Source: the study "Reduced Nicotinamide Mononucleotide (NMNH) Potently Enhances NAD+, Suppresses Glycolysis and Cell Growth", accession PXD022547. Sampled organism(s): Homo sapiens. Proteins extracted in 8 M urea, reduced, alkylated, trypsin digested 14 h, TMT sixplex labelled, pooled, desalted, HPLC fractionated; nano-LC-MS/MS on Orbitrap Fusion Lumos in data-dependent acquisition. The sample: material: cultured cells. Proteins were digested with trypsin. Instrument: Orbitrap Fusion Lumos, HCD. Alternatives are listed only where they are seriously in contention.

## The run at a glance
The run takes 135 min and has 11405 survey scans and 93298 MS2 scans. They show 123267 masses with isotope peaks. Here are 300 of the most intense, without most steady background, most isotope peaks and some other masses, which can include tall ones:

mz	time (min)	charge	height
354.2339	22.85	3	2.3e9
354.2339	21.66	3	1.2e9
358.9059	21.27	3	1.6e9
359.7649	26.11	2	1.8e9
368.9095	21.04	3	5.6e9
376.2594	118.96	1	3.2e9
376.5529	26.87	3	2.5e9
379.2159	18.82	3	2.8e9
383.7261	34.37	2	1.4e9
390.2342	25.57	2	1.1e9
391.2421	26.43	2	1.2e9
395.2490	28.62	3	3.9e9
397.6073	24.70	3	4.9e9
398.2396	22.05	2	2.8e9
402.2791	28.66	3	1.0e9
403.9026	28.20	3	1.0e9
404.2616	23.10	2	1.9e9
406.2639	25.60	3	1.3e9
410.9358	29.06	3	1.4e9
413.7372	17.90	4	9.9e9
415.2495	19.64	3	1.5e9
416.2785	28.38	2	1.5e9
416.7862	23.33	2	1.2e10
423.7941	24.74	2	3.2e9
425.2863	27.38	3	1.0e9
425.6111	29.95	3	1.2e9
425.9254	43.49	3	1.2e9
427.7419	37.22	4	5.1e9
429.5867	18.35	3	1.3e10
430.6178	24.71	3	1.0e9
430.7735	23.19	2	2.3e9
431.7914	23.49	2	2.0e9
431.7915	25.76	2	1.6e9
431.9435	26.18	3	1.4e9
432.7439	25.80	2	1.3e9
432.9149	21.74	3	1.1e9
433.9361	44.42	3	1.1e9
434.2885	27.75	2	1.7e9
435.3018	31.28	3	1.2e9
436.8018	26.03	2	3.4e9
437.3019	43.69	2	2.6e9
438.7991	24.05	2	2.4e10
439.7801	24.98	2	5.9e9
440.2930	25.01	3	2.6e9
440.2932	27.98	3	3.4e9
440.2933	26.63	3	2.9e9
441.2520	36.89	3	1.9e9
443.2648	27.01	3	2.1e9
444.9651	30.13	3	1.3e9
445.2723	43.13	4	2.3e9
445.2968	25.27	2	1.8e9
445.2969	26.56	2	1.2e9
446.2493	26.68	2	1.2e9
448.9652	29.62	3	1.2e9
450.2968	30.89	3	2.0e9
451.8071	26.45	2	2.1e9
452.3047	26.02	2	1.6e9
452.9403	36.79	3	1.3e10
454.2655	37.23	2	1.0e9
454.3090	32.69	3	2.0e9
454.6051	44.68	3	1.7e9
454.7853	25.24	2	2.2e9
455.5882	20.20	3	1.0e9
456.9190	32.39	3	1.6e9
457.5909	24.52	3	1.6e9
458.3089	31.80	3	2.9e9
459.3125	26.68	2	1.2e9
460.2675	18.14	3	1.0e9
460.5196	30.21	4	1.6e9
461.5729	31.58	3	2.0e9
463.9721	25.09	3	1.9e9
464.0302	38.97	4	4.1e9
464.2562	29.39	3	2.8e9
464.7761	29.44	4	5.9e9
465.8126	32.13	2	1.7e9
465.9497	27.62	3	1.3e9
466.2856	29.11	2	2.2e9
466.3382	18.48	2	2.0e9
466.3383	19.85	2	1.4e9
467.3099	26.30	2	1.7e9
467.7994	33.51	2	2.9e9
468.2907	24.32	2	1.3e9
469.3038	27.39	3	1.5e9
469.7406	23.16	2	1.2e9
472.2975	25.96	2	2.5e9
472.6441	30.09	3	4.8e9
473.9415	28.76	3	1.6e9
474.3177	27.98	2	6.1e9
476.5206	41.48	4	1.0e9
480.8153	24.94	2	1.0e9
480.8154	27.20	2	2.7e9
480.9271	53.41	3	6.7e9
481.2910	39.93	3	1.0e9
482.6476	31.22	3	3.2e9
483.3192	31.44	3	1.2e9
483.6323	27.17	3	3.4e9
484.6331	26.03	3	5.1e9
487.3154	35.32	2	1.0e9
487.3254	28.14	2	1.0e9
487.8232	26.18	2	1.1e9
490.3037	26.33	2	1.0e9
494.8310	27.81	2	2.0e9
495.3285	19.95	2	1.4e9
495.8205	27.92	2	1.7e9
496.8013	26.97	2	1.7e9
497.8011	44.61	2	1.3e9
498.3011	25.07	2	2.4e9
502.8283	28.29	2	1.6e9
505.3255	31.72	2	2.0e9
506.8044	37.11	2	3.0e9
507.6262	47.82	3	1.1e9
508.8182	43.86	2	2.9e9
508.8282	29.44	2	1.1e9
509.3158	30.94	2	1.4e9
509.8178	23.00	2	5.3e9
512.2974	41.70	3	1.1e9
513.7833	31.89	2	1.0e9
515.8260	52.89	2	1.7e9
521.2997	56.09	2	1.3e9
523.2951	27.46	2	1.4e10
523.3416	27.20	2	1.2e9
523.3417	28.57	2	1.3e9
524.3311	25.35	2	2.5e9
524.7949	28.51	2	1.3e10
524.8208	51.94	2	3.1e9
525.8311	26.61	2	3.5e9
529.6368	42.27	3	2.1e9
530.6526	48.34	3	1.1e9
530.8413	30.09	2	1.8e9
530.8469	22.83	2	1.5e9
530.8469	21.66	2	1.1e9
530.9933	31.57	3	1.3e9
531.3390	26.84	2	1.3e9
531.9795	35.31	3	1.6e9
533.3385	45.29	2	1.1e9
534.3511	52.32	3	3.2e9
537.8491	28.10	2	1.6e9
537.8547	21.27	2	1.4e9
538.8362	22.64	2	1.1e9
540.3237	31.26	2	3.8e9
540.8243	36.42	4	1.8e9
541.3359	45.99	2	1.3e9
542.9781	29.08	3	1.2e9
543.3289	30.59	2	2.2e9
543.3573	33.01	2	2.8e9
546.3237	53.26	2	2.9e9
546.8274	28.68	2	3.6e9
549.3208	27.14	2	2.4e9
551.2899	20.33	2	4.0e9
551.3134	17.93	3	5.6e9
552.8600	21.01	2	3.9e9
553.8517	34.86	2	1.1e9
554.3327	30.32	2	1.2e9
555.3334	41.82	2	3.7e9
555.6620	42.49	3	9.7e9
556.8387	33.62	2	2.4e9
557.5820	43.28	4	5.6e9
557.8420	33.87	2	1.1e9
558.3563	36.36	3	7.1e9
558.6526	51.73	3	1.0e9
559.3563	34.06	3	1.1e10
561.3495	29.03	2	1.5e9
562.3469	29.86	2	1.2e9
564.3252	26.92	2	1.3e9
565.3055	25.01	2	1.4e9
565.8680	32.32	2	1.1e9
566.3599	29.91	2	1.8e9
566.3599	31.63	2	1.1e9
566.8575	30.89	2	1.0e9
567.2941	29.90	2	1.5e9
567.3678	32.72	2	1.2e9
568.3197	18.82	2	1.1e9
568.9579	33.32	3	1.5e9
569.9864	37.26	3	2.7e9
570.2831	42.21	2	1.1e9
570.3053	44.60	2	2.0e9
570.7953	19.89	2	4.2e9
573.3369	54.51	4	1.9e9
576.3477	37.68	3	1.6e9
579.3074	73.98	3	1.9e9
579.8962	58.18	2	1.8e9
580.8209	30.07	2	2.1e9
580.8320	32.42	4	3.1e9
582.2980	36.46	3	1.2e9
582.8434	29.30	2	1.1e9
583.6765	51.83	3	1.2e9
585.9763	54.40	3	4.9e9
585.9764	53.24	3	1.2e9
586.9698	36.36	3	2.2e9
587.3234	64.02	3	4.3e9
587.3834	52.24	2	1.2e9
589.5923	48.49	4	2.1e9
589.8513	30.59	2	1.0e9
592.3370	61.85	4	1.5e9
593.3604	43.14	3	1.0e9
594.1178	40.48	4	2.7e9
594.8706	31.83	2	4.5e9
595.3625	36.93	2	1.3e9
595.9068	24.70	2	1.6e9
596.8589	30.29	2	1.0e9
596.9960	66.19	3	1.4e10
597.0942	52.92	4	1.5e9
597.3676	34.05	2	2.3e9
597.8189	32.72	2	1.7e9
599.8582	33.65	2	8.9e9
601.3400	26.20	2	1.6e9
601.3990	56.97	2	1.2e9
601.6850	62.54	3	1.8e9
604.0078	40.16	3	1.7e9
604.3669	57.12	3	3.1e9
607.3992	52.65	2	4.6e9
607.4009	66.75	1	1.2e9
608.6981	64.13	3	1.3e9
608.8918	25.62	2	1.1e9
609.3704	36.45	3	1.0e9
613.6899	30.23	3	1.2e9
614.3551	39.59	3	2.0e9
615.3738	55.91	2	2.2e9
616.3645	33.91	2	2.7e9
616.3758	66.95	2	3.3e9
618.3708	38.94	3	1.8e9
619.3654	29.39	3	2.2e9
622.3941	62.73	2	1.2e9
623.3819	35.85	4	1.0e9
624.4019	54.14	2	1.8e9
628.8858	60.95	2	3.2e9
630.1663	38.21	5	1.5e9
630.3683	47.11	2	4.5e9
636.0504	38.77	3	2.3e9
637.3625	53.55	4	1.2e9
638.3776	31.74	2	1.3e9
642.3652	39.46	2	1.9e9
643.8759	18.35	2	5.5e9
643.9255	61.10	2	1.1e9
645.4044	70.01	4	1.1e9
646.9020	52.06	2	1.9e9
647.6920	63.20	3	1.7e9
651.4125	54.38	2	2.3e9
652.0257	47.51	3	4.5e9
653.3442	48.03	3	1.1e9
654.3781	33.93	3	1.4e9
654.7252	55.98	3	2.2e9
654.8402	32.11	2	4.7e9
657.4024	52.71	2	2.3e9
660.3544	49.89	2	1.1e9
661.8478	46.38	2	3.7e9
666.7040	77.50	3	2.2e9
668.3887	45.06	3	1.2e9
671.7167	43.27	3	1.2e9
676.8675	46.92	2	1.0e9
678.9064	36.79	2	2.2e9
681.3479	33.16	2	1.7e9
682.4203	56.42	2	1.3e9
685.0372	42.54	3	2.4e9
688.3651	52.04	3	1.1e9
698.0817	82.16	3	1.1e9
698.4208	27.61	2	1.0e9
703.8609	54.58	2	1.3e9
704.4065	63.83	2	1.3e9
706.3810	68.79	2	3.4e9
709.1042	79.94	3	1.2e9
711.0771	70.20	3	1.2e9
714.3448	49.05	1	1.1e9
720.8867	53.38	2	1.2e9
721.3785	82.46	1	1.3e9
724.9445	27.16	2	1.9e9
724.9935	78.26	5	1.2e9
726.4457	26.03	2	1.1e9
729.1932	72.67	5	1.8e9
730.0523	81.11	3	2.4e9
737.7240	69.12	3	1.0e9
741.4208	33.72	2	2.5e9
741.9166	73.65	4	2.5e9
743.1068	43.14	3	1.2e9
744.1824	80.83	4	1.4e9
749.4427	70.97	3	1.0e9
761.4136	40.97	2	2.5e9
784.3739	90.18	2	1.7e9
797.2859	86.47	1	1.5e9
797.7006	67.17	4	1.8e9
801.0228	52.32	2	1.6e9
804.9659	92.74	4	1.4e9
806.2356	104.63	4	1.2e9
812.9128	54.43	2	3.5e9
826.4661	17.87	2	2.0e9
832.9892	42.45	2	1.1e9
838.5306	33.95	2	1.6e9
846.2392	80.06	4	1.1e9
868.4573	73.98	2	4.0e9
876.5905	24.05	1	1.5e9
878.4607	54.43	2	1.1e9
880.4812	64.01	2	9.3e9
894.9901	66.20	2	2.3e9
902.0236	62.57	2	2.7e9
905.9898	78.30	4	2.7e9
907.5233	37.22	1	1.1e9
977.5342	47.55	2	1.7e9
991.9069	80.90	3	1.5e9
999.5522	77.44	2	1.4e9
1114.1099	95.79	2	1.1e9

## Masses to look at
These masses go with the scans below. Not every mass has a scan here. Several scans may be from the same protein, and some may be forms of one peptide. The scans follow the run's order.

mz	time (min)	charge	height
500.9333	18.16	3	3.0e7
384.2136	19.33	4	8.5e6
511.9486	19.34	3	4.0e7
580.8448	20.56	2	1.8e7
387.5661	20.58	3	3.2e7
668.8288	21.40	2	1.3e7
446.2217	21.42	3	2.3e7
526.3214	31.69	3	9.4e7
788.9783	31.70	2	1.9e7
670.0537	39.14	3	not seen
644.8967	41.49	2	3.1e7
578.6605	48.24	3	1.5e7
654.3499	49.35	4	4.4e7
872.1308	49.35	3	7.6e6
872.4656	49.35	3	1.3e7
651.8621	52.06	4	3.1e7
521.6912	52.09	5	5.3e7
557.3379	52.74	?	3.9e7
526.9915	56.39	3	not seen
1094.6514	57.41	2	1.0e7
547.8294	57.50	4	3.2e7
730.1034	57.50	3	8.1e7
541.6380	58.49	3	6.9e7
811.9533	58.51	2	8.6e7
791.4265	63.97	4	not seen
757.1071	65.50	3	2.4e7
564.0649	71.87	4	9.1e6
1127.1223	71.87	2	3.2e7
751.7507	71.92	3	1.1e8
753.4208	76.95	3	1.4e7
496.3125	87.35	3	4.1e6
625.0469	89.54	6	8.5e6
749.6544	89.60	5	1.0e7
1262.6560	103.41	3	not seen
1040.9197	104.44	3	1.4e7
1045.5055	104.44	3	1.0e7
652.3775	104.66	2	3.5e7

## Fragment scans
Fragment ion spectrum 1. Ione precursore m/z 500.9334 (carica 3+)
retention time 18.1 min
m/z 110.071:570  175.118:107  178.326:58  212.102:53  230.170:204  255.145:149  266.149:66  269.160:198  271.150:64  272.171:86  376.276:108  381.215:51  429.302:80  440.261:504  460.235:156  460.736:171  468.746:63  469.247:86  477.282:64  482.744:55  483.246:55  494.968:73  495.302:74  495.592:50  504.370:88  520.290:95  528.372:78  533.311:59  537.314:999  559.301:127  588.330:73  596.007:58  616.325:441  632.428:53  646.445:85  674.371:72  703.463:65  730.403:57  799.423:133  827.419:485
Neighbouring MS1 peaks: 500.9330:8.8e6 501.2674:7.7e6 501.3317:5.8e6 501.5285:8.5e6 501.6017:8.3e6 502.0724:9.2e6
Putative peptide: (+229.16)-GGGTGGPNHPPAPR [confident]
From: Protein PRRC2A (PRRC2A, P48634)
Explained peaks:
110.071	immonium H
175.118	y1
212.102	internal PN
230.170	intact tag
255.145	y2-NH3
266.149	internal PPA
269.160	y5(2+)
272.171	y2
440.261	y4
482.744	b9(2+)
483.246	b9(2+) 13C
520.290	y5-NH3
537.314	y5
559.301	b5
588.330	a6
616.325	b6
674.371	y6
799.423	a8
827.419	b8

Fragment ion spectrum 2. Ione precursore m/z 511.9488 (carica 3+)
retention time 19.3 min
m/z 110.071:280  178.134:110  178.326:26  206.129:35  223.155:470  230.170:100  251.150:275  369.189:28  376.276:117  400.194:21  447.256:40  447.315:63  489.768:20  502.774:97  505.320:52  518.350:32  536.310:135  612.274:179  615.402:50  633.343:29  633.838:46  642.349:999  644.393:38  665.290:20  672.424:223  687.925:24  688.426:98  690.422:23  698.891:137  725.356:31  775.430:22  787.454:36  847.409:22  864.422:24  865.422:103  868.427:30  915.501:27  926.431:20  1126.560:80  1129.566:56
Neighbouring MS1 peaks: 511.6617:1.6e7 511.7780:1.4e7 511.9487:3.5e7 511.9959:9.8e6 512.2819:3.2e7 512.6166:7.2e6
Putative peptide: HLPDRQDGPAAK(+229.16) [confident]
From: G-patch domain and KOW motifs-containing protein (GPKOW, Q92917)
Explained peaks:
110.071	immonium H
223.155	a2
230.170	intact tag
251.150	b2
369.189	internal PDR
376.276	y1
400.194	internal DRQ
447.315	y2
518.350	y3
536.310	y8(2+)
612.274	internal PDRQD
615.402	y4
633.343	y10-H2O(2+)
633.838	y10-NH3(2+)
642.349	y10(2+)
672.424	y5
698.891	y11(2+)
787.454	y6
915.501	y7

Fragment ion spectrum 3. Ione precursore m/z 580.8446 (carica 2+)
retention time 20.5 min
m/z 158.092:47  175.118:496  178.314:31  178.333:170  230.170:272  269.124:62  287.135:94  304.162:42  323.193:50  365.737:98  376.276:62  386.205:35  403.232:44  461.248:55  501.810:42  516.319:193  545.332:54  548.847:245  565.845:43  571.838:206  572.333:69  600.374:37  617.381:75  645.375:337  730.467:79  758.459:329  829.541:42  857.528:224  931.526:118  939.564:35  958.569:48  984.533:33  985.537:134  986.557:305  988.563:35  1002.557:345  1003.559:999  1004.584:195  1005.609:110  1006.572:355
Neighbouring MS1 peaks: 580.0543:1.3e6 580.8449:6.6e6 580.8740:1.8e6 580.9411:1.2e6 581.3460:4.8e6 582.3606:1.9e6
Putative peptide: ASK(+229.16)ELVER [confident]
From: Eukaryotic translation initiation factor 3 subunit B (EIF3B, P55884)
Explained peaks:
158.092	y1-NH3
175.118	y1
230.170	intact tag
287.135	y2-NH3
304.162	y2
323.193	b4(2+)
386.205	y3-NH3
403.232	y3
501.810	y6(2+)
516.319	y4
545.332	y7(2+)
571.838	p-H2O(2+)
572.333	p-NH3(2+)
617.381	a4
645.375	b4
730.467	a5
758.459	b5
857.528	b6
986.557	b7

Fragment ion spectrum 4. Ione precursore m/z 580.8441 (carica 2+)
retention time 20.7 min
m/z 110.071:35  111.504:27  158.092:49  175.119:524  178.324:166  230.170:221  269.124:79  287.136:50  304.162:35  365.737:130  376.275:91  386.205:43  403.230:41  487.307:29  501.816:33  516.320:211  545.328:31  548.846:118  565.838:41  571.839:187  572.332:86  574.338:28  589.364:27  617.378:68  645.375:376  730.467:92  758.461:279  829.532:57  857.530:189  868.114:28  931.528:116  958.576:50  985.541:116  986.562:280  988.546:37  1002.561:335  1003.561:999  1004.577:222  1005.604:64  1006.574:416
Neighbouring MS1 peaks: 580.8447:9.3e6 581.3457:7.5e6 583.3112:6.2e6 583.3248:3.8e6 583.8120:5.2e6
Same precursor as scan 3 and at about the same time. Recurring here: that scan's b6, b7, y1, y2, y3, y4, y6(2+) and y7(2+).
Putative peptide: ASK(+229.16)ELVER [confident]
From: Eukaryotic translation initiation factor 3 subunit B (EIF3B, P55884)
Explained peaks:
158.092	y1-NH3
175.119	y1
230.170	intact tag
287.136	y2-NH3
304.162	y2
386.205	y3-NH3
403.230	y3
487.307	internal K(+229.16)E
501.816	y6(2+)
516.320	y4
545.328	y7(2+)
571.839	p-H2O(2+)
572.332	p-NH3(2+)
574.338	internal SK(+229.16)E
617.378	a4
645.375	b4
730.467	a5
758.461	b5
829.532	a6
857.530	b6
958.576	a7
986.562	b7

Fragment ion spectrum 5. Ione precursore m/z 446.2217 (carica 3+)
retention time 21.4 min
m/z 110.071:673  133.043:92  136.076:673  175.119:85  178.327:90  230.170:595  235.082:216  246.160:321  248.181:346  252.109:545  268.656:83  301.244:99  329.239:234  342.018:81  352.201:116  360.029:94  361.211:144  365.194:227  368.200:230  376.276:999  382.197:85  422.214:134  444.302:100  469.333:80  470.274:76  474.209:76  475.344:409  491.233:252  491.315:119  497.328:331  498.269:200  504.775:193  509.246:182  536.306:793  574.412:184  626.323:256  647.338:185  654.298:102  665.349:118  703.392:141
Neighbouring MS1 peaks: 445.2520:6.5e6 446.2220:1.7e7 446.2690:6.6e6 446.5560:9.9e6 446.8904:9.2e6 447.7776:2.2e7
Putative peptide: NHLGSYEC(+57.02)K(+229.16) [confident]
From: Splicing factor 3A subunit 2 (SF3A2, Q15428)
Explained peaks:
110.071	immonium H
133.043	immonium C(cam)
136.076	immonium Y
230.170	intact tag
235.082	b2-NH3
252.109	b2
268.656	y2(2+)
365.194	b3
376.276	y1
422.214	b4
491.233	b5-H2O
509.246	b5
536.306	y2
647.338	y3-H2O
654.298	b6-H2O
665.349	y3

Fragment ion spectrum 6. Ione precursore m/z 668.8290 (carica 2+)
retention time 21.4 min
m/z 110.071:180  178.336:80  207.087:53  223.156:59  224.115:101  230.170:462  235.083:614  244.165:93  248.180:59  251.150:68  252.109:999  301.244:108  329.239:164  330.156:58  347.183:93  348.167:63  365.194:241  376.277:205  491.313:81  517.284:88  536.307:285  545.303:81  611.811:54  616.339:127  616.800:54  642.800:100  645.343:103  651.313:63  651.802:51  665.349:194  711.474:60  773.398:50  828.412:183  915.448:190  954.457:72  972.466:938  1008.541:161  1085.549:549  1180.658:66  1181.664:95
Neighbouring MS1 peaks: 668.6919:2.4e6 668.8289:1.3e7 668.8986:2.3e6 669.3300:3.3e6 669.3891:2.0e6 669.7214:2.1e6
Same neutral mass as scan 5, in a different charge state and at about the same time. The peaks in common include that scan's b2, b3, y1, y2 and y3.
Putative peptide: NHLGSYEC(+57.02)K(+229.16) [confident]
From: Splicing factor 3A subunit 2 (SF3A2, Q15428)
Explained peaks:
110.071	immonium H
223.156	internal HL-CO
224.115	a2
230.170	intact tag
235.083	b2-NH3
251.150	internal HL
252.109	b2
347.183	b3-H2O
348.167	b3-NH3
365.194	b3
376.277	y1
536.307	y2
611.811	y8(2+)
665.349	y3
828.412	y4
915.448	y5
954.457	y6-H2O
972.466	y6
1085.549	y7

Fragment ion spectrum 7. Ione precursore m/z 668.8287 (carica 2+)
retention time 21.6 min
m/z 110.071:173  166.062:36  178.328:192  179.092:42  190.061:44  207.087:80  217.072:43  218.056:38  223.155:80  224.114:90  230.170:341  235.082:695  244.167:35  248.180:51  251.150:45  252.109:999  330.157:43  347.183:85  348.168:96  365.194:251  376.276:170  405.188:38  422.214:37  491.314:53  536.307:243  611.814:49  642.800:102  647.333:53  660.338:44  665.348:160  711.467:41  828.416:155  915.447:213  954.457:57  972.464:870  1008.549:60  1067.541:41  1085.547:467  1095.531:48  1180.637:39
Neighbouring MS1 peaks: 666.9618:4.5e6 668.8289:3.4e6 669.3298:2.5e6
The same neutral mass as scan 5, at another charge and at about the same time. Recurring here: that scan's b2, b3, b4, y1, y2 and y3.
Putative peptide: NHLGSYEC(+57.02)K(+229.16) [confident]
From: Splicing factor 3A subunit 2 (SF3A2, Q15428)
Explained peaks:
110.071	immonium H
223.155	internal HL-CO
224.114	a2
230.170	intact tag
235.082	b2-NH3
251.150	internal HL
252.109	b2
347.183	b3-H2O
348.168	b3-NH3
365.194	b3
376.276	y1
405.188	b4-NH3
422.214	b4
536.307	y2
611.814	y8(2+)
647.333	y3-H2O
665.348	y3
828.416	y4
915.447	y5
954.457	y6-H2O
972.464	y6
1067.541	y7-H2O
1085.547	y7

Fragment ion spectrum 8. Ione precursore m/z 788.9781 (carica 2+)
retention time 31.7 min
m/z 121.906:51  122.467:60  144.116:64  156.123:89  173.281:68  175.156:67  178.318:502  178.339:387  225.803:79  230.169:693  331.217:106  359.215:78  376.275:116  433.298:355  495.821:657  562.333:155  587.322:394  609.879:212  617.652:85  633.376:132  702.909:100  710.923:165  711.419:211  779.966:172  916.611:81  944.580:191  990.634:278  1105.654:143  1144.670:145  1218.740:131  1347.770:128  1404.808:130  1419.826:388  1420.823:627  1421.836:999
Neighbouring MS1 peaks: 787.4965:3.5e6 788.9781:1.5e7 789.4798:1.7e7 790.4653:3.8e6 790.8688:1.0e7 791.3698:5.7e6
Putative peptide: (+229.16)-EIDK(+229.16)AEGK(+229.16) [confident]
From: Splicing factor 3A subunit 2 (SF3A2, Q15428)
Explained peaks:
230.169	intact tag
331.217	a1
359.215	b1
376.275	y1
433.298	y2
495.821	y5(2+)
562.333	y3
587.322	b3
609.879	y7(2+)
633.376	y4
779.966	p-H2O(2+)
944.580	b4
990.634	y5
1105.654	y6
1144.670	b6
1218.740	y7

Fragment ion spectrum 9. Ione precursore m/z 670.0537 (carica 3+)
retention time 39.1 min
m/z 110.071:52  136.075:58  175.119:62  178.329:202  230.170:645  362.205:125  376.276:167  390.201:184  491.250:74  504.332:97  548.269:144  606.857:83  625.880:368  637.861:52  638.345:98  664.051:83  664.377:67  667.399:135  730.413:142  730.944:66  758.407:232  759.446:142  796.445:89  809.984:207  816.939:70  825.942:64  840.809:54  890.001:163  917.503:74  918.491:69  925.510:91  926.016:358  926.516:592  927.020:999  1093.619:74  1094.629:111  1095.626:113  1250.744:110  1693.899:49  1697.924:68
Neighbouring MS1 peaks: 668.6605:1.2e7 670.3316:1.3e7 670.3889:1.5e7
Putative peptide: (+229.16)-C(+57.02)TGPLPK(+229.16)EYQK(+229.16) [confident]
From: Sorting nexin-9 (SNX9, Q9Y5X1)
Explained peaks:
136.075	immonium Y
230.170	intact tag
362.205	a1
376.276	y1
390.201	b1
491.250	b2
504.332	y2
548.269	b3
606.857	b7(2+)
625.880	y6(2+)
664.051	p-H2O(3+)
664.377	p-NH3(3+)
667.399	y3
730.413	a5
730.944	y8(2+)
758.407	b5
759.446	y9(2+)
796.445	y4
809.984	y10(2+)
816.939	b10(2+)
1250.744	y6

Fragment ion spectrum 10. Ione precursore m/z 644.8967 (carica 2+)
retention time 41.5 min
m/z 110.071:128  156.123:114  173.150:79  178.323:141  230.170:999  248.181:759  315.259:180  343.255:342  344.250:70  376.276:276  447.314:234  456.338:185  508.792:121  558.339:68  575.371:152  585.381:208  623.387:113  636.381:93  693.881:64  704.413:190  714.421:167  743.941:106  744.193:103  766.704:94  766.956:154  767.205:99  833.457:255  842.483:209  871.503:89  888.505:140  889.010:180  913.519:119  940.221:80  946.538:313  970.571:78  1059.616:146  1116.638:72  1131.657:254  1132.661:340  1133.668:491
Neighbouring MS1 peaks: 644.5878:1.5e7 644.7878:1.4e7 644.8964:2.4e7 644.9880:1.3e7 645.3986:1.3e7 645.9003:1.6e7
Putative peptide: (+229.16)-LLEEQAK(+229.16) [probable] / (+229.16)-LIEEQAK(+229.16) [unlikely]
The sequence fits with Ile and with Leu.
From: Citron Rho-interacting kinase (CIT, O14578) (or a close relative)
Explained peaks (best match):
230.170	intact tag
315.259	a1
343.255	b1
376.276	y1
447.314	y2
456.338	b2
575.371	y3
585.381	b3
636.381	p-NH3(2+)
704.413	y4
714.421	b4
833.457	y5
842.483	b5
913.519	b6
946.538	y6

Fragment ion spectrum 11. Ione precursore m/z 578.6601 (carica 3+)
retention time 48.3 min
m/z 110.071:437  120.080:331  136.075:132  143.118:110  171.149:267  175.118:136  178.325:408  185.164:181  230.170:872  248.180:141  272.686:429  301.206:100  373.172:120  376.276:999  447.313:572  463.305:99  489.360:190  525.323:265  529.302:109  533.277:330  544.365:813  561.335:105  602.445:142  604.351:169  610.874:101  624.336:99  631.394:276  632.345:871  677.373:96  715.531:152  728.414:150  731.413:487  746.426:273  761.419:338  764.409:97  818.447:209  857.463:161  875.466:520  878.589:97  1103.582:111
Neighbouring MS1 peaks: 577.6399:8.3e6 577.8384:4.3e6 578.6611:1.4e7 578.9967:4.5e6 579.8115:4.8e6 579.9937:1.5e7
Putative peptide: (+229.16)-SESVVSGLDSPAK(+229.16) [confident]
From: Citron Rho-interacting kinase (CIT, O14578)
Explained peaks:
230.170	intact tag
272.686	y3(2+)
373.172	internal SGLD
376.276	y1
447.313	y2
533.277	b3
544.365	y3
604.351	a4
631.394	y4
632.345	b4
728.414	y5-H2O
731.413	b5
746.426	y5
818.447	b6
857.463	b7-H2O
875.466	b7
1103.582	b9

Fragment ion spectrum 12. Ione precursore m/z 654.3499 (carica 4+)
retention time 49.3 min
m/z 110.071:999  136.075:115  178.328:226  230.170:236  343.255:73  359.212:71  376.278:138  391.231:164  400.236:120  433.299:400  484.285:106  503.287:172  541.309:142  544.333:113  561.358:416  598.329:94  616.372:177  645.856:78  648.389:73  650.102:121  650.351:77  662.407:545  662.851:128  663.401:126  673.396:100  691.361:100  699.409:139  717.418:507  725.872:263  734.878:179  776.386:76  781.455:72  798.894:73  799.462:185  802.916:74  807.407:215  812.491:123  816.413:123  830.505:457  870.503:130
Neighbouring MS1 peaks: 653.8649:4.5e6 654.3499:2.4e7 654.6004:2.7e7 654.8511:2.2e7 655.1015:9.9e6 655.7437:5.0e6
Putative peptide: (+229.16)-LC(+57.02)LTLHNNEGSYLAHTQGK(+229.16) [confident]
From: Splicing factor 3A subunit 2 (SF3A2, Q15428)
Explained peaks:
110.071	immonium H
136.075	immonium Y
230.170	intact tag
343.255	b1
376.278	y1
391.231	y5-H2O(2+)
400.236	y5(2+)
433.299	y2
484.285	b6(2+)
503.287	b2
541.309	b7(2+)
544.333	y3-NH3
561.358	y3
598.329	b8(2+)
616.372	b3
645.856	y10(2+)
650.102	p-NH3(4+)
650.351	p-NH3(4+) 13C
662.407	y4
662.851	b9(2+)
691.361	b10(2+)
699.409	b4-H2O
717.418	b4
725.872	b11-H2O(2+)
734.878	b11(2+)
781.455	y5-H2O
799.462	y5
807.407	b12-H2O(2+)
812.491	b5-H2O
816.413	b12(2+)
830.505	b5
870.503	y6

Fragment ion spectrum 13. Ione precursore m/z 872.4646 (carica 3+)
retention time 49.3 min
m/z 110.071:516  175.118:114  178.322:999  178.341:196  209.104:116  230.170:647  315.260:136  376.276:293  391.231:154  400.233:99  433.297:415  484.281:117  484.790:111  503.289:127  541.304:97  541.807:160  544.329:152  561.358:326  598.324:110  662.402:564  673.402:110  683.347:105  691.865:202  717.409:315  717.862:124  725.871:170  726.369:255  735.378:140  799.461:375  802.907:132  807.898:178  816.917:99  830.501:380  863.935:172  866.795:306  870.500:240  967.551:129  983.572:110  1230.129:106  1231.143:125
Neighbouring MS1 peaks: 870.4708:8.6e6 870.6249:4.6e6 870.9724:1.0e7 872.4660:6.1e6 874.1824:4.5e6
Putative peptide: (+229.16)-LC(+57.02)LTLHNNEGSYLAHTQGK(+229.16) picked at isotope +1 [confident]
From: Splicing factor 3A subunit 2 (SF3A2, Q15428)
Explained peaks:
110.071	immonium H
209.104	internal AH
230.170	intact tag
315.260	a1
376.276	y1
391.231	y5-H2O(2+)
400.233	y5(2+)
433.297	y2
484.281	b6(2+)
503.289	b2
541.304	b7(2+)
541.807	b7(2+) 13C
544.329	y3-NH3
561.358	y3
598.324	b8(2+)
662.402	y4
717.409	b4
725.871	b11-H2O(2+)
726.369	b11-NH3(2+)
799.461	y5
807.898	b12-NH3(2+)
830.501	b5
863.935	b13-H2O(2+)
870.500	y6
967.551	b6
983.572	y7

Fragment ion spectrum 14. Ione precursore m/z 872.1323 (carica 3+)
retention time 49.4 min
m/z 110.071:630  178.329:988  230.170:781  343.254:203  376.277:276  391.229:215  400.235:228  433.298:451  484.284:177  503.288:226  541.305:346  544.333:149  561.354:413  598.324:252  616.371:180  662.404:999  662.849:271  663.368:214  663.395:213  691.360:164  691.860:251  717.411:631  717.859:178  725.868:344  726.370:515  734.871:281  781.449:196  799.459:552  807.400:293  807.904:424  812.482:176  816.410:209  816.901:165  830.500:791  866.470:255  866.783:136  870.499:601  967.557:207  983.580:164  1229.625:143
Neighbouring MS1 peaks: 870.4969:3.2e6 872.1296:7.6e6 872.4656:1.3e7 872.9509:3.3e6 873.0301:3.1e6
Same neutral mass as scan 12, in a different charge state and at about the same time. Shared peaks include scan 12's b12(2+), y1, y2, y3, y4, y5, y5(2+) and y6.
Putative peptide: (+229.16)-LC(+57.02)LTLHNNEGSYLAHTQGK(+229.16) [confident]
From: Splicing factor 3A subunit 2 (SF3A2, Q15428)
Explained peaks:
110.071	immonium H
230.170	intact tag
343.254	b1
376.277	y1
391.229	y5-H2O(2+)
400.235	y5(2+)
433.298	y2
484.284	b6(2+)
503.288	b2
541.305	b7(2+)
544.333	y3-NH3
561.354	y3
598.324	b8(2+)
616.371	b3
662.404	y4
662.849	b9(2+)
691.360	b10(2+)
691.860	b10(2+) 13C
717.411	b4
725.868	b11-H2O(2+)
726.370	b11-NH3(2+)
734.871	b11(2+)
781.449	y5-H2O
799.459	y5
807.400	b12-H2O(2+)
807.904	b12-NH3(2+)
812.482	b5-H2O
816.410	b12(2+)
830.500	b5
866.470	p-NH3(3+)
870.499	y6
967.557	b6
983.580	y7

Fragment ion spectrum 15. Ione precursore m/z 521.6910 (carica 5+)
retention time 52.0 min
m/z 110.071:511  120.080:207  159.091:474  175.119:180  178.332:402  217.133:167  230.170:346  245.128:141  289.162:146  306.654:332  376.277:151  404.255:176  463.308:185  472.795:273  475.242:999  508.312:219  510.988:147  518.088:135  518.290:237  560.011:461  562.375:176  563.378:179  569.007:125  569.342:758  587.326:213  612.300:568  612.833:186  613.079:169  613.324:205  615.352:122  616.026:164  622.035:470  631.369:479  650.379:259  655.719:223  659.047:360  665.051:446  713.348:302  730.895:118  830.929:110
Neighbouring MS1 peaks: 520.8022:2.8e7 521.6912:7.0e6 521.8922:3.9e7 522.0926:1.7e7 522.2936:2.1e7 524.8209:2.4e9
Putative peptide: (+229.16)-EIDK(+229.16)AEGK(+229.16)FWTHWNR [confident]
From: Splicing factor 3A subunit 2 (SF3A2, Q15428)
Explained peaks:
110.071	immonium H
120.080	immonium F
159.091	immonium W
175.119	y1
230.170	intact tag
289.162	y2
306.654	y4(2+)
472.795	b4(2+)
475.242	y3
508.312	b5(2+)
518.088	p-H2O(5+)
518.290	p-NH3(5+)
569.342	b9(3+)
587.326	b3
612.300	y4
631.369	b10(3+)
665.051	b11(3+)
713.348	y5
730.895	y9(2+)
830.929	y11(2+)

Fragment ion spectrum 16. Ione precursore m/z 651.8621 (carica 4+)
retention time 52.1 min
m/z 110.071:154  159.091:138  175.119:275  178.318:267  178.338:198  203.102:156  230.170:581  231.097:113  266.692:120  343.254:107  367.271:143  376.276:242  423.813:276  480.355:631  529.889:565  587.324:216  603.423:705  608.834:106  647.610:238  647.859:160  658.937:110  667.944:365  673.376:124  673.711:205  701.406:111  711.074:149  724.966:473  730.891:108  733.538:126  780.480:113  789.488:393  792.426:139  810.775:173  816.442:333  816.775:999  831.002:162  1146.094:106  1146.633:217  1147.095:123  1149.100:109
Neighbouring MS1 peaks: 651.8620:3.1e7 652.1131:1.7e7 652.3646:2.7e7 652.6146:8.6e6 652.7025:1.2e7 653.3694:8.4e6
Same neutral mass as scan 15, at another charge and at about the same time. Shared peaks include that scan's b3, y1 and y9(2+).
Putative peptide: (+229.16)-EIDK(+229.16)AEGK(+229.16)FWTHWNR [possible]
From: Splicing factor 3A subunit 2 (SF3A2, Q15428), if the peptide is right
Explained peaks:
110.071	immonium H
159.091	immonium W
175.119	y1
230.170	intact tag
587.324	b3
647.610	p-NH3(4+)
647.859	p-NH3(4+) 13C
673.376	y12(3+)
673.711	y12(3+) 13C
730.891	y9(2+)
810.775	b14(3+)

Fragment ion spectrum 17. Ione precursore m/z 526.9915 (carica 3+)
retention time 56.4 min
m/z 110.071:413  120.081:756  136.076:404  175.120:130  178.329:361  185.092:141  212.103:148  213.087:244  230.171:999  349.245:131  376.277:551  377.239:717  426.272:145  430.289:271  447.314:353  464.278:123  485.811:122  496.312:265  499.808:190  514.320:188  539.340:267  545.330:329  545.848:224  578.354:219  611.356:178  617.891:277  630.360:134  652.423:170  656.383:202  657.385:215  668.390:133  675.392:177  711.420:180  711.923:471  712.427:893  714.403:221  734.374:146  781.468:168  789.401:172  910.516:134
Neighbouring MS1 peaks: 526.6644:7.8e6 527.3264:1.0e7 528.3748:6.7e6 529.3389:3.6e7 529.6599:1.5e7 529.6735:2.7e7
Putative peptide: (+229.16)-DALRLELYK(+229.16) [confident]
From: Golgin subfamily A member 2 (GOLGA2, Q08379)
Explained peaks:
136.076	immonium Y
230.171	intact tag
376.277	y1
464.278	b6(2+)
539.340	y2
617.891	y8(2+)
652.423	y3
668.390	b4-NH3
781.468	y4
910.516	b6-NH3

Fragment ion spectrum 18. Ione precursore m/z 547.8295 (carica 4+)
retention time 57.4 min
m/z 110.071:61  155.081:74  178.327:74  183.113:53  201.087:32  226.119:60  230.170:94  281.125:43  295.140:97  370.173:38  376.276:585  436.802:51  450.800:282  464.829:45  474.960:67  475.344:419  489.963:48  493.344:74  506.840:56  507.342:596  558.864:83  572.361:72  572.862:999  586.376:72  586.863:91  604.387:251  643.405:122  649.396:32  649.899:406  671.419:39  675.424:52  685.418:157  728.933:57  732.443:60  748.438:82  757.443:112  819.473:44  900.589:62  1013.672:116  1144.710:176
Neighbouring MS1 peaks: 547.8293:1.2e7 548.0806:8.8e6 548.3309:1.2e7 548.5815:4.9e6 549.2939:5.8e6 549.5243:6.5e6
Putative peptide: (+229.16)-K(+229.16)IAELMPGASGAEVK(+229.16) [confident]
From: 26S proteasome regulatory subunit 8 (PSMC5, P62195)
Explained peaks:
155.081	internal PG
201.087	internal AE
226.119	internal PGA
230.170	intact tag
370.173	internal PGASG
376.276	y1
450.800	b4(2+)
475.344	y2
507.342	b5(2+)
572.862	b6(2+)
586.376	y3-H2O
604.387	y3
649.899	b8(2+)
675.424	y4
685.418	b9(2+)
728.933	b10(2+)
732.443	y5
748.438	b11-H2O(2+)
757.443	b11(2+)
819.473	y6
900.589	b4
1013.672	b5
1144.710	b6

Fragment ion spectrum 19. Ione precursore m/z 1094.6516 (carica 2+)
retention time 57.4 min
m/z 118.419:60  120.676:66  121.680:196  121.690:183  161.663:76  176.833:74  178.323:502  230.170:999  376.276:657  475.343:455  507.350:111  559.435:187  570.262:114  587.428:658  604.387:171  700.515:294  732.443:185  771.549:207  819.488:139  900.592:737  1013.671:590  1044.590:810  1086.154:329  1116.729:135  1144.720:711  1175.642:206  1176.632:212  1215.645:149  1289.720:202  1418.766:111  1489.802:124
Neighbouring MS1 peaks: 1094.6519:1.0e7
Same neutral mass as scan 18, at another charge and at about the same time. Shared peaks include scan 18's b4, b5, b6, y1, y2, y3, y5 and y6.
Putative peptide: (+229.16)-K(+229.16)IAELMPGASGAEVK(+229.16) [confident]
From: 26S proteasome regulatory subunit 8 (PSMC5, P62195)
Explained peaks:
230.170	intact tag
376.276	y1
475.343	y2
559.435	a1
587.428	b1
604.387	y3
700.515	b2
732.443	y5
771.549	b3
819.488	y6
900.592	b4
1013.671	b5
1044.590	y9
1086.154	p-NH3(2+)
1116.729	a6
1144.720	b6
1175.642	y10

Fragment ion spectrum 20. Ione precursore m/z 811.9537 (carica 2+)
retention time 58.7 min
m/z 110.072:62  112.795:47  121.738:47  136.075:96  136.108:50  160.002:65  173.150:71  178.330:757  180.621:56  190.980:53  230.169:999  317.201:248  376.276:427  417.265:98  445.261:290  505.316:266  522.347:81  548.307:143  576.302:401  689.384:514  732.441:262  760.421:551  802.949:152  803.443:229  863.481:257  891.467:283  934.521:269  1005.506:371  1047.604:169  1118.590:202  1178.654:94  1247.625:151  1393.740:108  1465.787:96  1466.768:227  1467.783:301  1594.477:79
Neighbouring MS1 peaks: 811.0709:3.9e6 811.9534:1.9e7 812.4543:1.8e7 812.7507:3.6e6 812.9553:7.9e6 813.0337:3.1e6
Putative peptide: (+229.16)-SQMLAMNIEK(+229.16) [confident]
From: Eukaryotic translation initiation factor 3 subunit E (EIF3E, P60228)
Explained peaks:
230.169	intact tag
317.201	b1
376.276	y1
417.265	a2
445.261	b2
505.316	y2
548.307	a3
576.302	b3
689.384	b4
732.441	y4
760.421	b5
802.949	p-H2O(2+)
803.443	p-NH3(2+)
863.481	y5
891.467	b6
934.521	y6
1005.506	b7
1047.604	y7
1118.590	b8
1178.654	y8
1247.625	b9

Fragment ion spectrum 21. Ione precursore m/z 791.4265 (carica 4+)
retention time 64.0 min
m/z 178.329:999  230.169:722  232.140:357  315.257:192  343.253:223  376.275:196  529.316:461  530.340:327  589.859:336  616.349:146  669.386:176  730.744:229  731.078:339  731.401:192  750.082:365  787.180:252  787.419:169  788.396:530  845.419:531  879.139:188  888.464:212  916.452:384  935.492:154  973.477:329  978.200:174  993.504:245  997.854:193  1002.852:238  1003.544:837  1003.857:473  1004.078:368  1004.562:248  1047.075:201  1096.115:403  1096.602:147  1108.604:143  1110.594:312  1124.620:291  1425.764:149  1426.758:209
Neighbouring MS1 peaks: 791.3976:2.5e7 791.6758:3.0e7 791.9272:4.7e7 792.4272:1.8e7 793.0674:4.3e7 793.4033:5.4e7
Putative peptide: (+229.16)-LADSGDGAGPSPEEK(+229.16)DFLK(+229.16)TVEGR [confident]
From: G-patch domain and KOW motifs-containing protein (GPKOW, Q92917)
Explained peaks:
230.169	intact tag
232.140	y2
315.257	a1
343.253	b1
529.316	b3
589.859	y8(2+)
616.349	b4
669.386	y13(3+)
730.744	y15(3+)
731.078	y15(3+) 13C
787.180	p-NH3(4+)
788.396	b6
845.419	b7
888.464	a8
916.452	b8
935.492	b15(2+)
973.477	b9
1047.075	y14(2+)

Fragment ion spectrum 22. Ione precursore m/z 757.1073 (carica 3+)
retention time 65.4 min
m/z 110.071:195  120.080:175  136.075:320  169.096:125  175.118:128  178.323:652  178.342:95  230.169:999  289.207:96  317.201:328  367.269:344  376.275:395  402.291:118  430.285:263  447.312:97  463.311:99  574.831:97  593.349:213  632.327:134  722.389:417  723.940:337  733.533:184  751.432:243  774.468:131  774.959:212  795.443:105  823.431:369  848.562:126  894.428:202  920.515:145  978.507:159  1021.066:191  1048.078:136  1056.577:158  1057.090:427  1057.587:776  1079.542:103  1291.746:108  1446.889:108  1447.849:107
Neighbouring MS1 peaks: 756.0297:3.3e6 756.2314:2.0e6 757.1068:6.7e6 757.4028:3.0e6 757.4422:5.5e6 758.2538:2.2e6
Putative peptide: (+229.16)-SIYETPSMGLLDK(+229.16)K(+229.16) [confident]
From: Eukaryotic translation initiation factor 3 subunit B (EIF3B, P55884)
Explained peaks:
136.075	immonium Y
230.169	intact tag
289.207	a1
317.201	b1
367.269	y2(2+)
376.275	y1
402.291	a2
430.285	b2
593.349	b3
722.389	b4
723.940	y9(2+)
733.533	y2
751.432	p-NH3(3+)
774.468	y10(2+)
795.443	a5
823.431	b5
848.562	y3
920.515	y12(2+)

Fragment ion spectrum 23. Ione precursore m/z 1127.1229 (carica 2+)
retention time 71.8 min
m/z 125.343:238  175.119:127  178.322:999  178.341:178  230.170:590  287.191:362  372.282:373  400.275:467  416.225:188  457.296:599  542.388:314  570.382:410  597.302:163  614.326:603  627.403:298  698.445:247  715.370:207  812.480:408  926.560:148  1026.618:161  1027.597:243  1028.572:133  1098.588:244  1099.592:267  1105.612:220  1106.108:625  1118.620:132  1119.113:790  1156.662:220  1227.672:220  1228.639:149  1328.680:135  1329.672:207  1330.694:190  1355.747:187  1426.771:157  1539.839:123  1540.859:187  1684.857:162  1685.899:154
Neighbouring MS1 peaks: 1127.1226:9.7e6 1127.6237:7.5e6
Putative peptide: (+229.16)-GLGLGANLTEAQALTPTGPSR [confident]
From: G-patch domain and KOW motifs-containing protein (GPKOW, Q92917)
Explained peaks:
175.119	y1
230.170	intact tag
287.191	b1
372.282	a2
400.275	b2
416.225	y4
457.296	b3
542.388	a4
570.382	b4
597.302	y6-NH3
614.326	y6
627.403	b5
698.445	b6
715.370	y7
812.480	b7
1026.618	b9
1098.588	y11
1099.592	y11 13C
1118.620	p-NH3(2+)
1328.680	y13
1329.672	y13 13C

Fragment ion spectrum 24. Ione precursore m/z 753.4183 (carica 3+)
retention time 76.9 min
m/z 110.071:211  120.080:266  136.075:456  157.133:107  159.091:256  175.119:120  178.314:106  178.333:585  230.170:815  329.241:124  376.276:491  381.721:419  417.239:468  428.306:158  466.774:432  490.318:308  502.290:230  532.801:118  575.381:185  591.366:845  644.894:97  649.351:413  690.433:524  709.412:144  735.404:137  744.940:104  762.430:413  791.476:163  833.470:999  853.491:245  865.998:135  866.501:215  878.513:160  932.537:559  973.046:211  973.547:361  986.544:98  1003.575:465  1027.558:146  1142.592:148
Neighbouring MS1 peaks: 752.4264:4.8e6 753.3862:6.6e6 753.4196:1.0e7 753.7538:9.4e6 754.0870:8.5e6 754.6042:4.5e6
Putative peptide: (+229.16)-YQQLAVALDSSYVTNK(+229.16) [confident]
From: Golgin subfamily A member 2 (GOLGA2, Q08379)
Explained peaks:
136.075	immonium Y
230.170	intact tag
376.276	y1
490.318	y2
591.366	y3
649.351	b3
690.433	y4
762.430	b4
833.470	b5
853.491	y5
932.537	b6
986.544	b7-NH3
1003.575	b7
1027.558	y7
1142.592	y8

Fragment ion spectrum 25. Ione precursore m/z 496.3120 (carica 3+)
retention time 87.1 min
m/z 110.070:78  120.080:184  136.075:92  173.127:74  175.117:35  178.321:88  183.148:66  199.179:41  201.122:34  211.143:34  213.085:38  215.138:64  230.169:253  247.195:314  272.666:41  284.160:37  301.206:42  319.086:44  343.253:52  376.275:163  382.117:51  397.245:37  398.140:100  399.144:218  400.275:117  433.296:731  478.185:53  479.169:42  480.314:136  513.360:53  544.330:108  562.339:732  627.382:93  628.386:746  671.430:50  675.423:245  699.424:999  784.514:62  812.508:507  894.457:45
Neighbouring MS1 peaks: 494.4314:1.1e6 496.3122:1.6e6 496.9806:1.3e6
Putative peptide: (+229.16)-AVLDALLEGK(+229.16) [confident]
From: Microtubule-associated protein 1B (MAP1B, P46821) (or a close relative)
Explained peaks:
230.169	intact tag
272.666	y3-H2O(2+)
301.206	b1
376.275	y1
400.275	b2
433.296	y2
513.360	b3
544.330	y8(2+)
562.339	y3
628.386	b4
671.430	a5
675.423	y4
699.424	b5
784.514	a6
812.508	b6

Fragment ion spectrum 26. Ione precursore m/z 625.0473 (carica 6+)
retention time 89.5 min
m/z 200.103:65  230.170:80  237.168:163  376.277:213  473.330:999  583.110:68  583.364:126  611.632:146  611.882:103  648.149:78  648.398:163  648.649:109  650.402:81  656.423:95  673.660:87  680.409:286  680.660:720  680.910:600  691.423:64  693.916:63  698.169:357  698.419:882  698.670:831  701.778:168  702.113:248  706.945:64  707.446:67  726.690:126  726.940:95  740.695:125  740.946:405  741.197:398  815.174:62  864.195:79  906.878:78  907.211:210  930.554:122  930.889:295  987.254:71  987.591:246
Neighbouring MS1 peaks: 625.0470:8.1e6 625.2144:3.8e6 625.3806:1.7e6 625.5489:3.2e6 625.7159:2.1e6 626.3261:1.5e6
Putative peptide: (+229.16)-EIK(+229.16)EVIELPVK(+229.16)HPELFEALGIAQPK(+229.16) picked at isotope +1 [possible]
From: 26S proteasome regulatory subunit 8 (PSMC5, P62195), if the peptide is right
Explained peaks:
230.170	intact tag
237.168	y2(2+)
376.277	y1
473.330	y2
650.402	b7(2+)
701.778	b12(3+)
702.113	b12(3+) 13C
706.945	b8(2+)
707.446	b8(2+) 13C
906.878	b17(3+)
907.211	b17(3+) 13C
930.554	b18(3+)
930.889	b18(3+) 13C
987.254	b20(3+)
987.591	b20(3+) 13C

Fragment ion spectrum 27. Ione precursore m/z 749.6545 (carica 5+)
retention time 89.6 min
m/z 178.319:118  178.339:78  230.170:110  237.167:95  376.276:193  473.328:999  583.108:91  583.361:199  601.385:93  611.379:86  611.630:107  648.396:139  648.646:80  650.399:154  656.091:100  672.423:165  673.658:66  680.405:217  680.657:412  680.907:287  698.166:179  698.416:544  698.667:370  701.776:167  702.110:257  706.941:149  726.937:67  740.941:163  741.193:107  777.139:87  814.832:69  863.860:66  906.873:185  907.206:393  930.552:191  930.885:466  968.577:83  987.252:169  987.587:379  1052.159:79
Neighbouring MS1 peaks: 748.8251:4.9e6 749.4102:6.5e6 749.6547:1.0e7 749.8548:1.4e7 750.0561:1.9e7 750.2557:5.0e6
Putative peptide: (+229.16)-EIK(+229.16)EVIELPVK(+229.16)HPELFEALGIAQPK(+229.16) [confident]
From: 26S proteasome regulatory subunit 8 (PSMC5, P62195)
Explained peaks:
230.170	intact tag
237.167	y2(2+)
376.276	y1
473.328	y2
601.385	y3
650.399	b7(2+)
656.091	b11(3+)
672.423	y4
701.776	b12(3+)
702.110	b12(3+) 13C
706.941	b8(2+)
777.139	b14(3+)
814.832	b15(3+)
863.860	b16(3+)
906.873	b17(3+)
907.206	b17(3+) 13C
930.552	b18(3+)
930.885	b18(3+) 13C
987.252	b20(3+)
987.587	b20(3+) 13C
1052.159	b12(2+)

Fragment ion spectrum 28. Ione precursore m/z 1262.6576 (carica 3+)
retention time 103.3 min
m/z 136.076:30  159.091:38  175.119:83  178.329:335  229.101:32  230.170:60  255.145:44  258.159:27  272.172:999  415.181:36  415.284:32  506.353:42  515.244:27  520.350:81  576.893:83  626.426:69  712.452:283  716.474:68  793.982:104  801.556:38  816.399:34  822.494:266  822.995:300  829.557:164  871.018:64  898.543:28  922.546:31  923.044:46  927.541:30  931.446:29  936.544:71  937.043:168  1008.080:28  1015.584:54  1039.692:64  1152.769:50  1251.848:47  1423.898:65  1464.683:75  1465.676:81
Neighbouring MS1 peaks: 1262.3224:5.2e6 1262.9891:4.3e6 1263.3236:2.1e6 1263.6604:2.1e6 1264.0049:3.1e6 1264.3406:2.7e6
Putative peptide: (+229.16)-EK(+229.16)IPIIVGDYGPMWVYPTSTFDC(+57.02)VVADPR picked at isotope +2 [confident]
From: Sorting nexin-9 (SNX9, Q9Y5X1)
Explained peaks:
136.076	immonium Y
159.091	immonium W
175.119	y1
229.101	internal PM
230.170	intact tag
255.145	y2-NH3
272.172	y2
415.181	internal PMW
415.284	b3(2+)
520.350	b5(2+)
576.893	b6(2+)
626.426	b7(2+)
712.452	b9(2+)
716.474	b2
793.982	b10(2+)
801.556	a3
816.399	y7
822.494	b11(2+)
822.995	b11(2+) 13C
829.557	b3
871.018	b12(2+)
927.541	b13-H2O(2+)
936.544	b13(2+)
937.043	b13(2+) 13C
1039.692	b5
1152.769	b6
1251.848	b7
1423.898	b9
1464.683	y13
1465.676	y13 13C

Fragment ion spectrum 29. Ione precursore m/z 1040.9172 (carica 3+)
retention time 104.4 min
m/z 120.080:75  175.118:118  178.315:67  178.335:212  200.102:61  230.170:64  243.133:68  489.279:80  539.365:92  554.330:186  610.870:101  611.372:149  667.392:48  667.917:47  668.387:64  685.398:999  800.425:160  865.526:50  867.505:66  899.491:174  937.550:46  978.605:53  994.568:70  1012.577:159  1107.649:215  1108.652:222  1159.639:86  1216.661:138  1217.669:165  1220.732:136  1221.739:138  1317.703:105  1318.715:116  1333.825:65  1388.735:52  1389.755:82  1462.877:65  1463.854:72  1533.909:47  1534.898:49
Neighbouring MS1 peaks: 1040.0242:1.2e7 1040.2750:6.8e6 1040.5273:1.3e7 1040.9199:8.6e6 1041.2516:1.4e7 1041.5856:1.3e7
Putative peptide: no peptide assigned

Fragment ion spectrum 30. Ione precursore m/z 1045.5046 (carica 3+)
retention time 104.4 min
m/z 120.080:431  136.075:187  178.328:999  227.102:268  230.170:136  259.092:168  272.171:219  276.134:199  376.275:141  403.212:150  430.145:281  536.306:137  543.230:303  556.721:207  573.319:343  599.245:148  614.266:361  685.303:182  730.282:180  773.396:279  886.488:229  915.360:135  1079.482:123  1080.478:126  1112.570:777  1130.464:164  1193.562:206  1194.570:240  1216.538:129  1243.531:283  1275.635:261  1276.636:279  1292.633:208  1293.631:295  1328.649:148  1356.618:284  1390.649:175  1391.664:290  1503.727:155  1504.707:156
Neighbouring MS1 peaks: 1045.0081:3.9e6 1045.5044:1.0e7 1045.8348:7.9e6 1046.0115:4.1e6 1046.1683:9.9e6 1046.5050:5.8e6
Putative peptide: (+229.16)-DSEM(+15.99)GQQSLLFQIDYPEIAEGIMPR and a sodium ion in place of a proton (+21.982 Da), position not fixed by the fragments [probable]
From: Splicing factor 3A subunit 2 (SF3A2, Q15428)
Explained peaks:
120.080	immonium F
136.075	immonium Y
227.102	internal PE
230.170	intact tag
272.171	y2
276.134	internal FQ
403.212	y3
573.319	y5
730.282	b4
773.396	y7
886.488	y8
915.360	b6
1112.570	y10
1130.464	b8
1243.531	b9
1275.635	y11
1276.636	y22(2+)
1292.633	b10-CH4SO
1293.631	b10-CH4SO 13C
1356.618	b10
1390.649	y12
1391.664	y12 13C
1503.727	y13

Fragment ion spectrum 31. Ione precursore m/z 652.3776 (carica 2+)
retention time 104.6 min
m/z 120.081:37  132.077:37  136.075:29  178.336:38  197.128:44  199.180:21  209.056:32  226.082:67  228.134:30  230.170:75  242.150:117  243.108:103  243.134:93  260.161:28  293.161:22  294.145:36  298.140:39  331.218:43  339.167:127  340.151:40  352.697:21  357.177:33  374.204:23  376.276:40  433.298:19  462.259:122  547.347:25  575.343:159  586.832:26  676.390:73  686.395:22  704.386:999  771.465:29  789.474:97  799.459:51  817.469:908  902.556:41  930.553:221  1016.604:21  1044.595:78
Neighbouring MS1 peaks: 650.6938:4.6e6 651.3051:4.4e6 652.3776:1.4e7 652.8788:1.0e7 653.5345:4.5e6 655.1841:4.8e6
Putative peptide: (+229.16)-TMLELLNQL [likely] / (+229.16)-TMLELINQL [unlikely]
The sequence fits with Ile and with Leu.
From: 26S proteasome regulatory subunit 8 (PSMC5, P62195) (or a close relative)
Explained peaks (best match):
228.134	internal LN
230.170	intact tag
242.150	y2-H2O
243.108	internal NQ
243.134	y2-NH3
260.161	y2
331.218	b1
357.177	y3-NH3
374.204	y3
462.259	b2
547.347	a3
575.343	b3
676.390	a4
704.386	b4
789.474	a5
799.459	b5-H2O
817.469	b5
902.556	a6
930.553	b6
1016.604	a7
1044.595	b7

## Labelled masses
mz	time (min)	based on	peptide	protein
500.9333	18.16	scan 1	(+229.16)-GGGTGGPNHPPAPR	PRRC2A
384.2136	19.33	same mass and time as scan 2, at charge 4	HLPDRQDGPAAK(+229.16)	GPKOW
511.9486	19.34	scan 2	HLPDRQDGPAAK(+229.16)	GPKOW
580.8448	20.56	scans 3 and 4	ASK(+229.16)ELVER	EIF3B
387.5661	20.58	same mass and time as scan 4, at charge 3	ASK(+229.16)ELVER	EIF3B
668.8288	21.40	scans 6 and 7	NHLGSYEC(+57.02)K(+229.16)	SF3A2
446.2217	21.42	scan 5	NHLGSYEC(+57.02)K(+229.16)	SF3A2
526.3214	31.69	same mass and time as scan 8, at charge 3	(+229.16)-EIDK(+229.16)AEGK(+229.16)	SF3A2
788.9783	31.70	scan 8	(+229.16)-EIDK(+229.16)AEGK(+229.16)	SF3A2
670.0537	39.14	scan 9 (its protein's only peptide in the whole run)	(+229.16)-C(+57.02)TGPLPK(+229.16)EYQK(+229.16)	SNX9 (rests on one peptide)
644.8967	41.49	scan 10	(+229.16)-LLEEQAK(+229.16)	CIT (or a close relative)
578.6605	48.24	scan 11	(+229.16)-SESVVSGLDSPAK(+229.16)	CIT
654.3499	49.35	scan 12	(+229.16)-LC(+57.02)LTLHNNEGSYLAHTQGK(+229.16)	SF3A2
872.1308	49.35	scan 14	(+229.16)-LC(+57.02)LTLHNNEGSYLAHTQGK(+229.16)	SF3A2
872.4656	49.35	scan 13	(+229.16)-LC(+57.02)LTLHNNEGSYLAHTQGK(+229.16) picked at isotope +1	SF3A2
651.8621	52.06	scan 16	(+229.16)-EIDK(+229.16)AEGK(+229.16)FWTHWNR (uncertain)	SF3A2, if the peptide is right
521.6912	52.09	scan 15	(+229.16)-EIDK(+229.16)AEGK(+229.16)FWTHWNR	SF3A2
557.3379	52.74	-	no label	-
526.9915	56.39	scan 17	(+229.16)-DALRLELYK(+229.16)	GOLGA2
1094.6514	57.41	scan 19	(+229.16)-K(+229.16)IAELMPGASGAEVK(+229.16)	PSMC5
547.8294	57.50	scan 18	(+229.16)-K(+229.16)IAELMPGASGAEVK(+229.16)	PSMC5
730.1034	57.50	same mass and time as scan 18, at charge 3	(+229.16)-K(+229.16)IAELMPGASGAEVK(+229.16)	PSMC5
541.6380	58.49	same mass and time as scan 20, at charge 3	(+229.16)-SQMLAMNIEK(+229.16)	EIF3E
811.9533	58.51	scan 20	(+229.16)-SQMLAMNIEK(+229.16)	EIF3E
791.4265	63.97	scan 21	(+229.16)-LADSGDGAGPSPEEK(+229.16)DFLK(+229.16)TVEGR	GPKOW
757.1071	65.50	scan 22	(+229.16)-SIYETPSMGLLDK(+229.16)K(+229.16)	EIF3B
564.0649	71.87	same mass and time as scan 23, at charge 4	(+229.16)-GLGLGANLTEAQALTPTGPSR	GPKOW
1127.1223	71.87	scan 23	(+229.16)-GLGLGANLTEAQALTPTGPSR	GPKOW
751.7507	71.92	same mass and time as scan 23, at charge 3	(+229.16)-GLGLGANLTEAQALTPTGPSR	GPKOW
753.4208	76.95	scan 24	(+229.16)-YQQLAVALDSSYVTNK(+229.16)	GOLGA2
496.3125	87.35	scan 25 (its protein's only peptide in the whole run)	(+229.16)-AVLDALLEGK(+229.16)	MAP1B (or a close relative) (rests on one peptide)
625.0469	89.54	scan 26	(+229.16)-EIK(+229.16)EVIELPVK(+229.16)HPELFEALGIAQPK(+229.16) picked at isotope +1 (uncertain)	PSMC5, if the peptide is right
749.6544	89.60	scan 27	(+229.16)-EIK(+229.16)EVIELPVK(+229.16)HPELFEALGIAQPK(+229.16)	PSMC5
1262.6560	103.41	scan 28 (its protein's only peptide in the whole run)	(+229.16)-EK(+229.16)IPIIVGDYGPMWVYPTSTFDC(+57.02)VVADPR picked at isotope +2	SNX9 (rests on one peptide)
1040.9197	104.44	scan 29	no label	-
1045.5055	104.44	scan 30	(+229.16)-DSEM(+15.99)GQQSLLFQIDYPEIAEGIMPR plus a sodium ion in place of a proton (+21.982 Da), site not determined	SF3A2
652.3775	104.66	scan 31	(+229.16)-TMLELLNQL (I or L uncertain)	PSMC5 (or a close relative)

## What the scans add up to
- Scans 2, 21 and 23: 3 peptides of G-patch domain and KOW motifs-containing protein (GPKOW, Q92917). These scans cover residues 32-55, 202-222 and 335-346 of its 476 residues.
- Scans 3, 4 and 22: 2 peptides of Eukaryotic translation initiation factor 3 subunit B (EIF3B, P55884). These scans cover residues 447-460 and 742-749 of its 814 residues.
- Scans 5, 6, 7, 8, 12, 13, 14, 15 and 30: 5 peptides of Splicing factor 3A subunit 2 (SF3A2, Q15428). These scans cover residues 49-76, 124-148 and 187-201 of its 464 residues. Scan 16 may belong here too.
- Scans 9 and 28: 2 peptides of Sorting nexin-9 (SNX9, Q9Y5X1). These scans cover residues 230-258 and 427-437 of its 595 residues.
- Scans 10 and 11: 2 peptides of Citron Rho-interacting kinase (CIT, O14578). These scans cover residues 431-443 and 1152-1158 of its 2027 residues. 1 of the peptides could also come from a close relative.
- Scans 17 and 24: 2 peptides of Golgin subfamily A member 2 (GOLGA2, Q08379). These scans cover residues 163-178 and 294-302 of its 1002 residues.
- Scans 18, 19, 27 and 31: 3 peptides of 26S proteasome regulatory subunit 8 (PSMC5, P62195). These scans cover residues 160-184, 272-280 and 346-360 of its 406 residues. 1 of the peptides could also come from a close relative. Scan 26 may belong here too.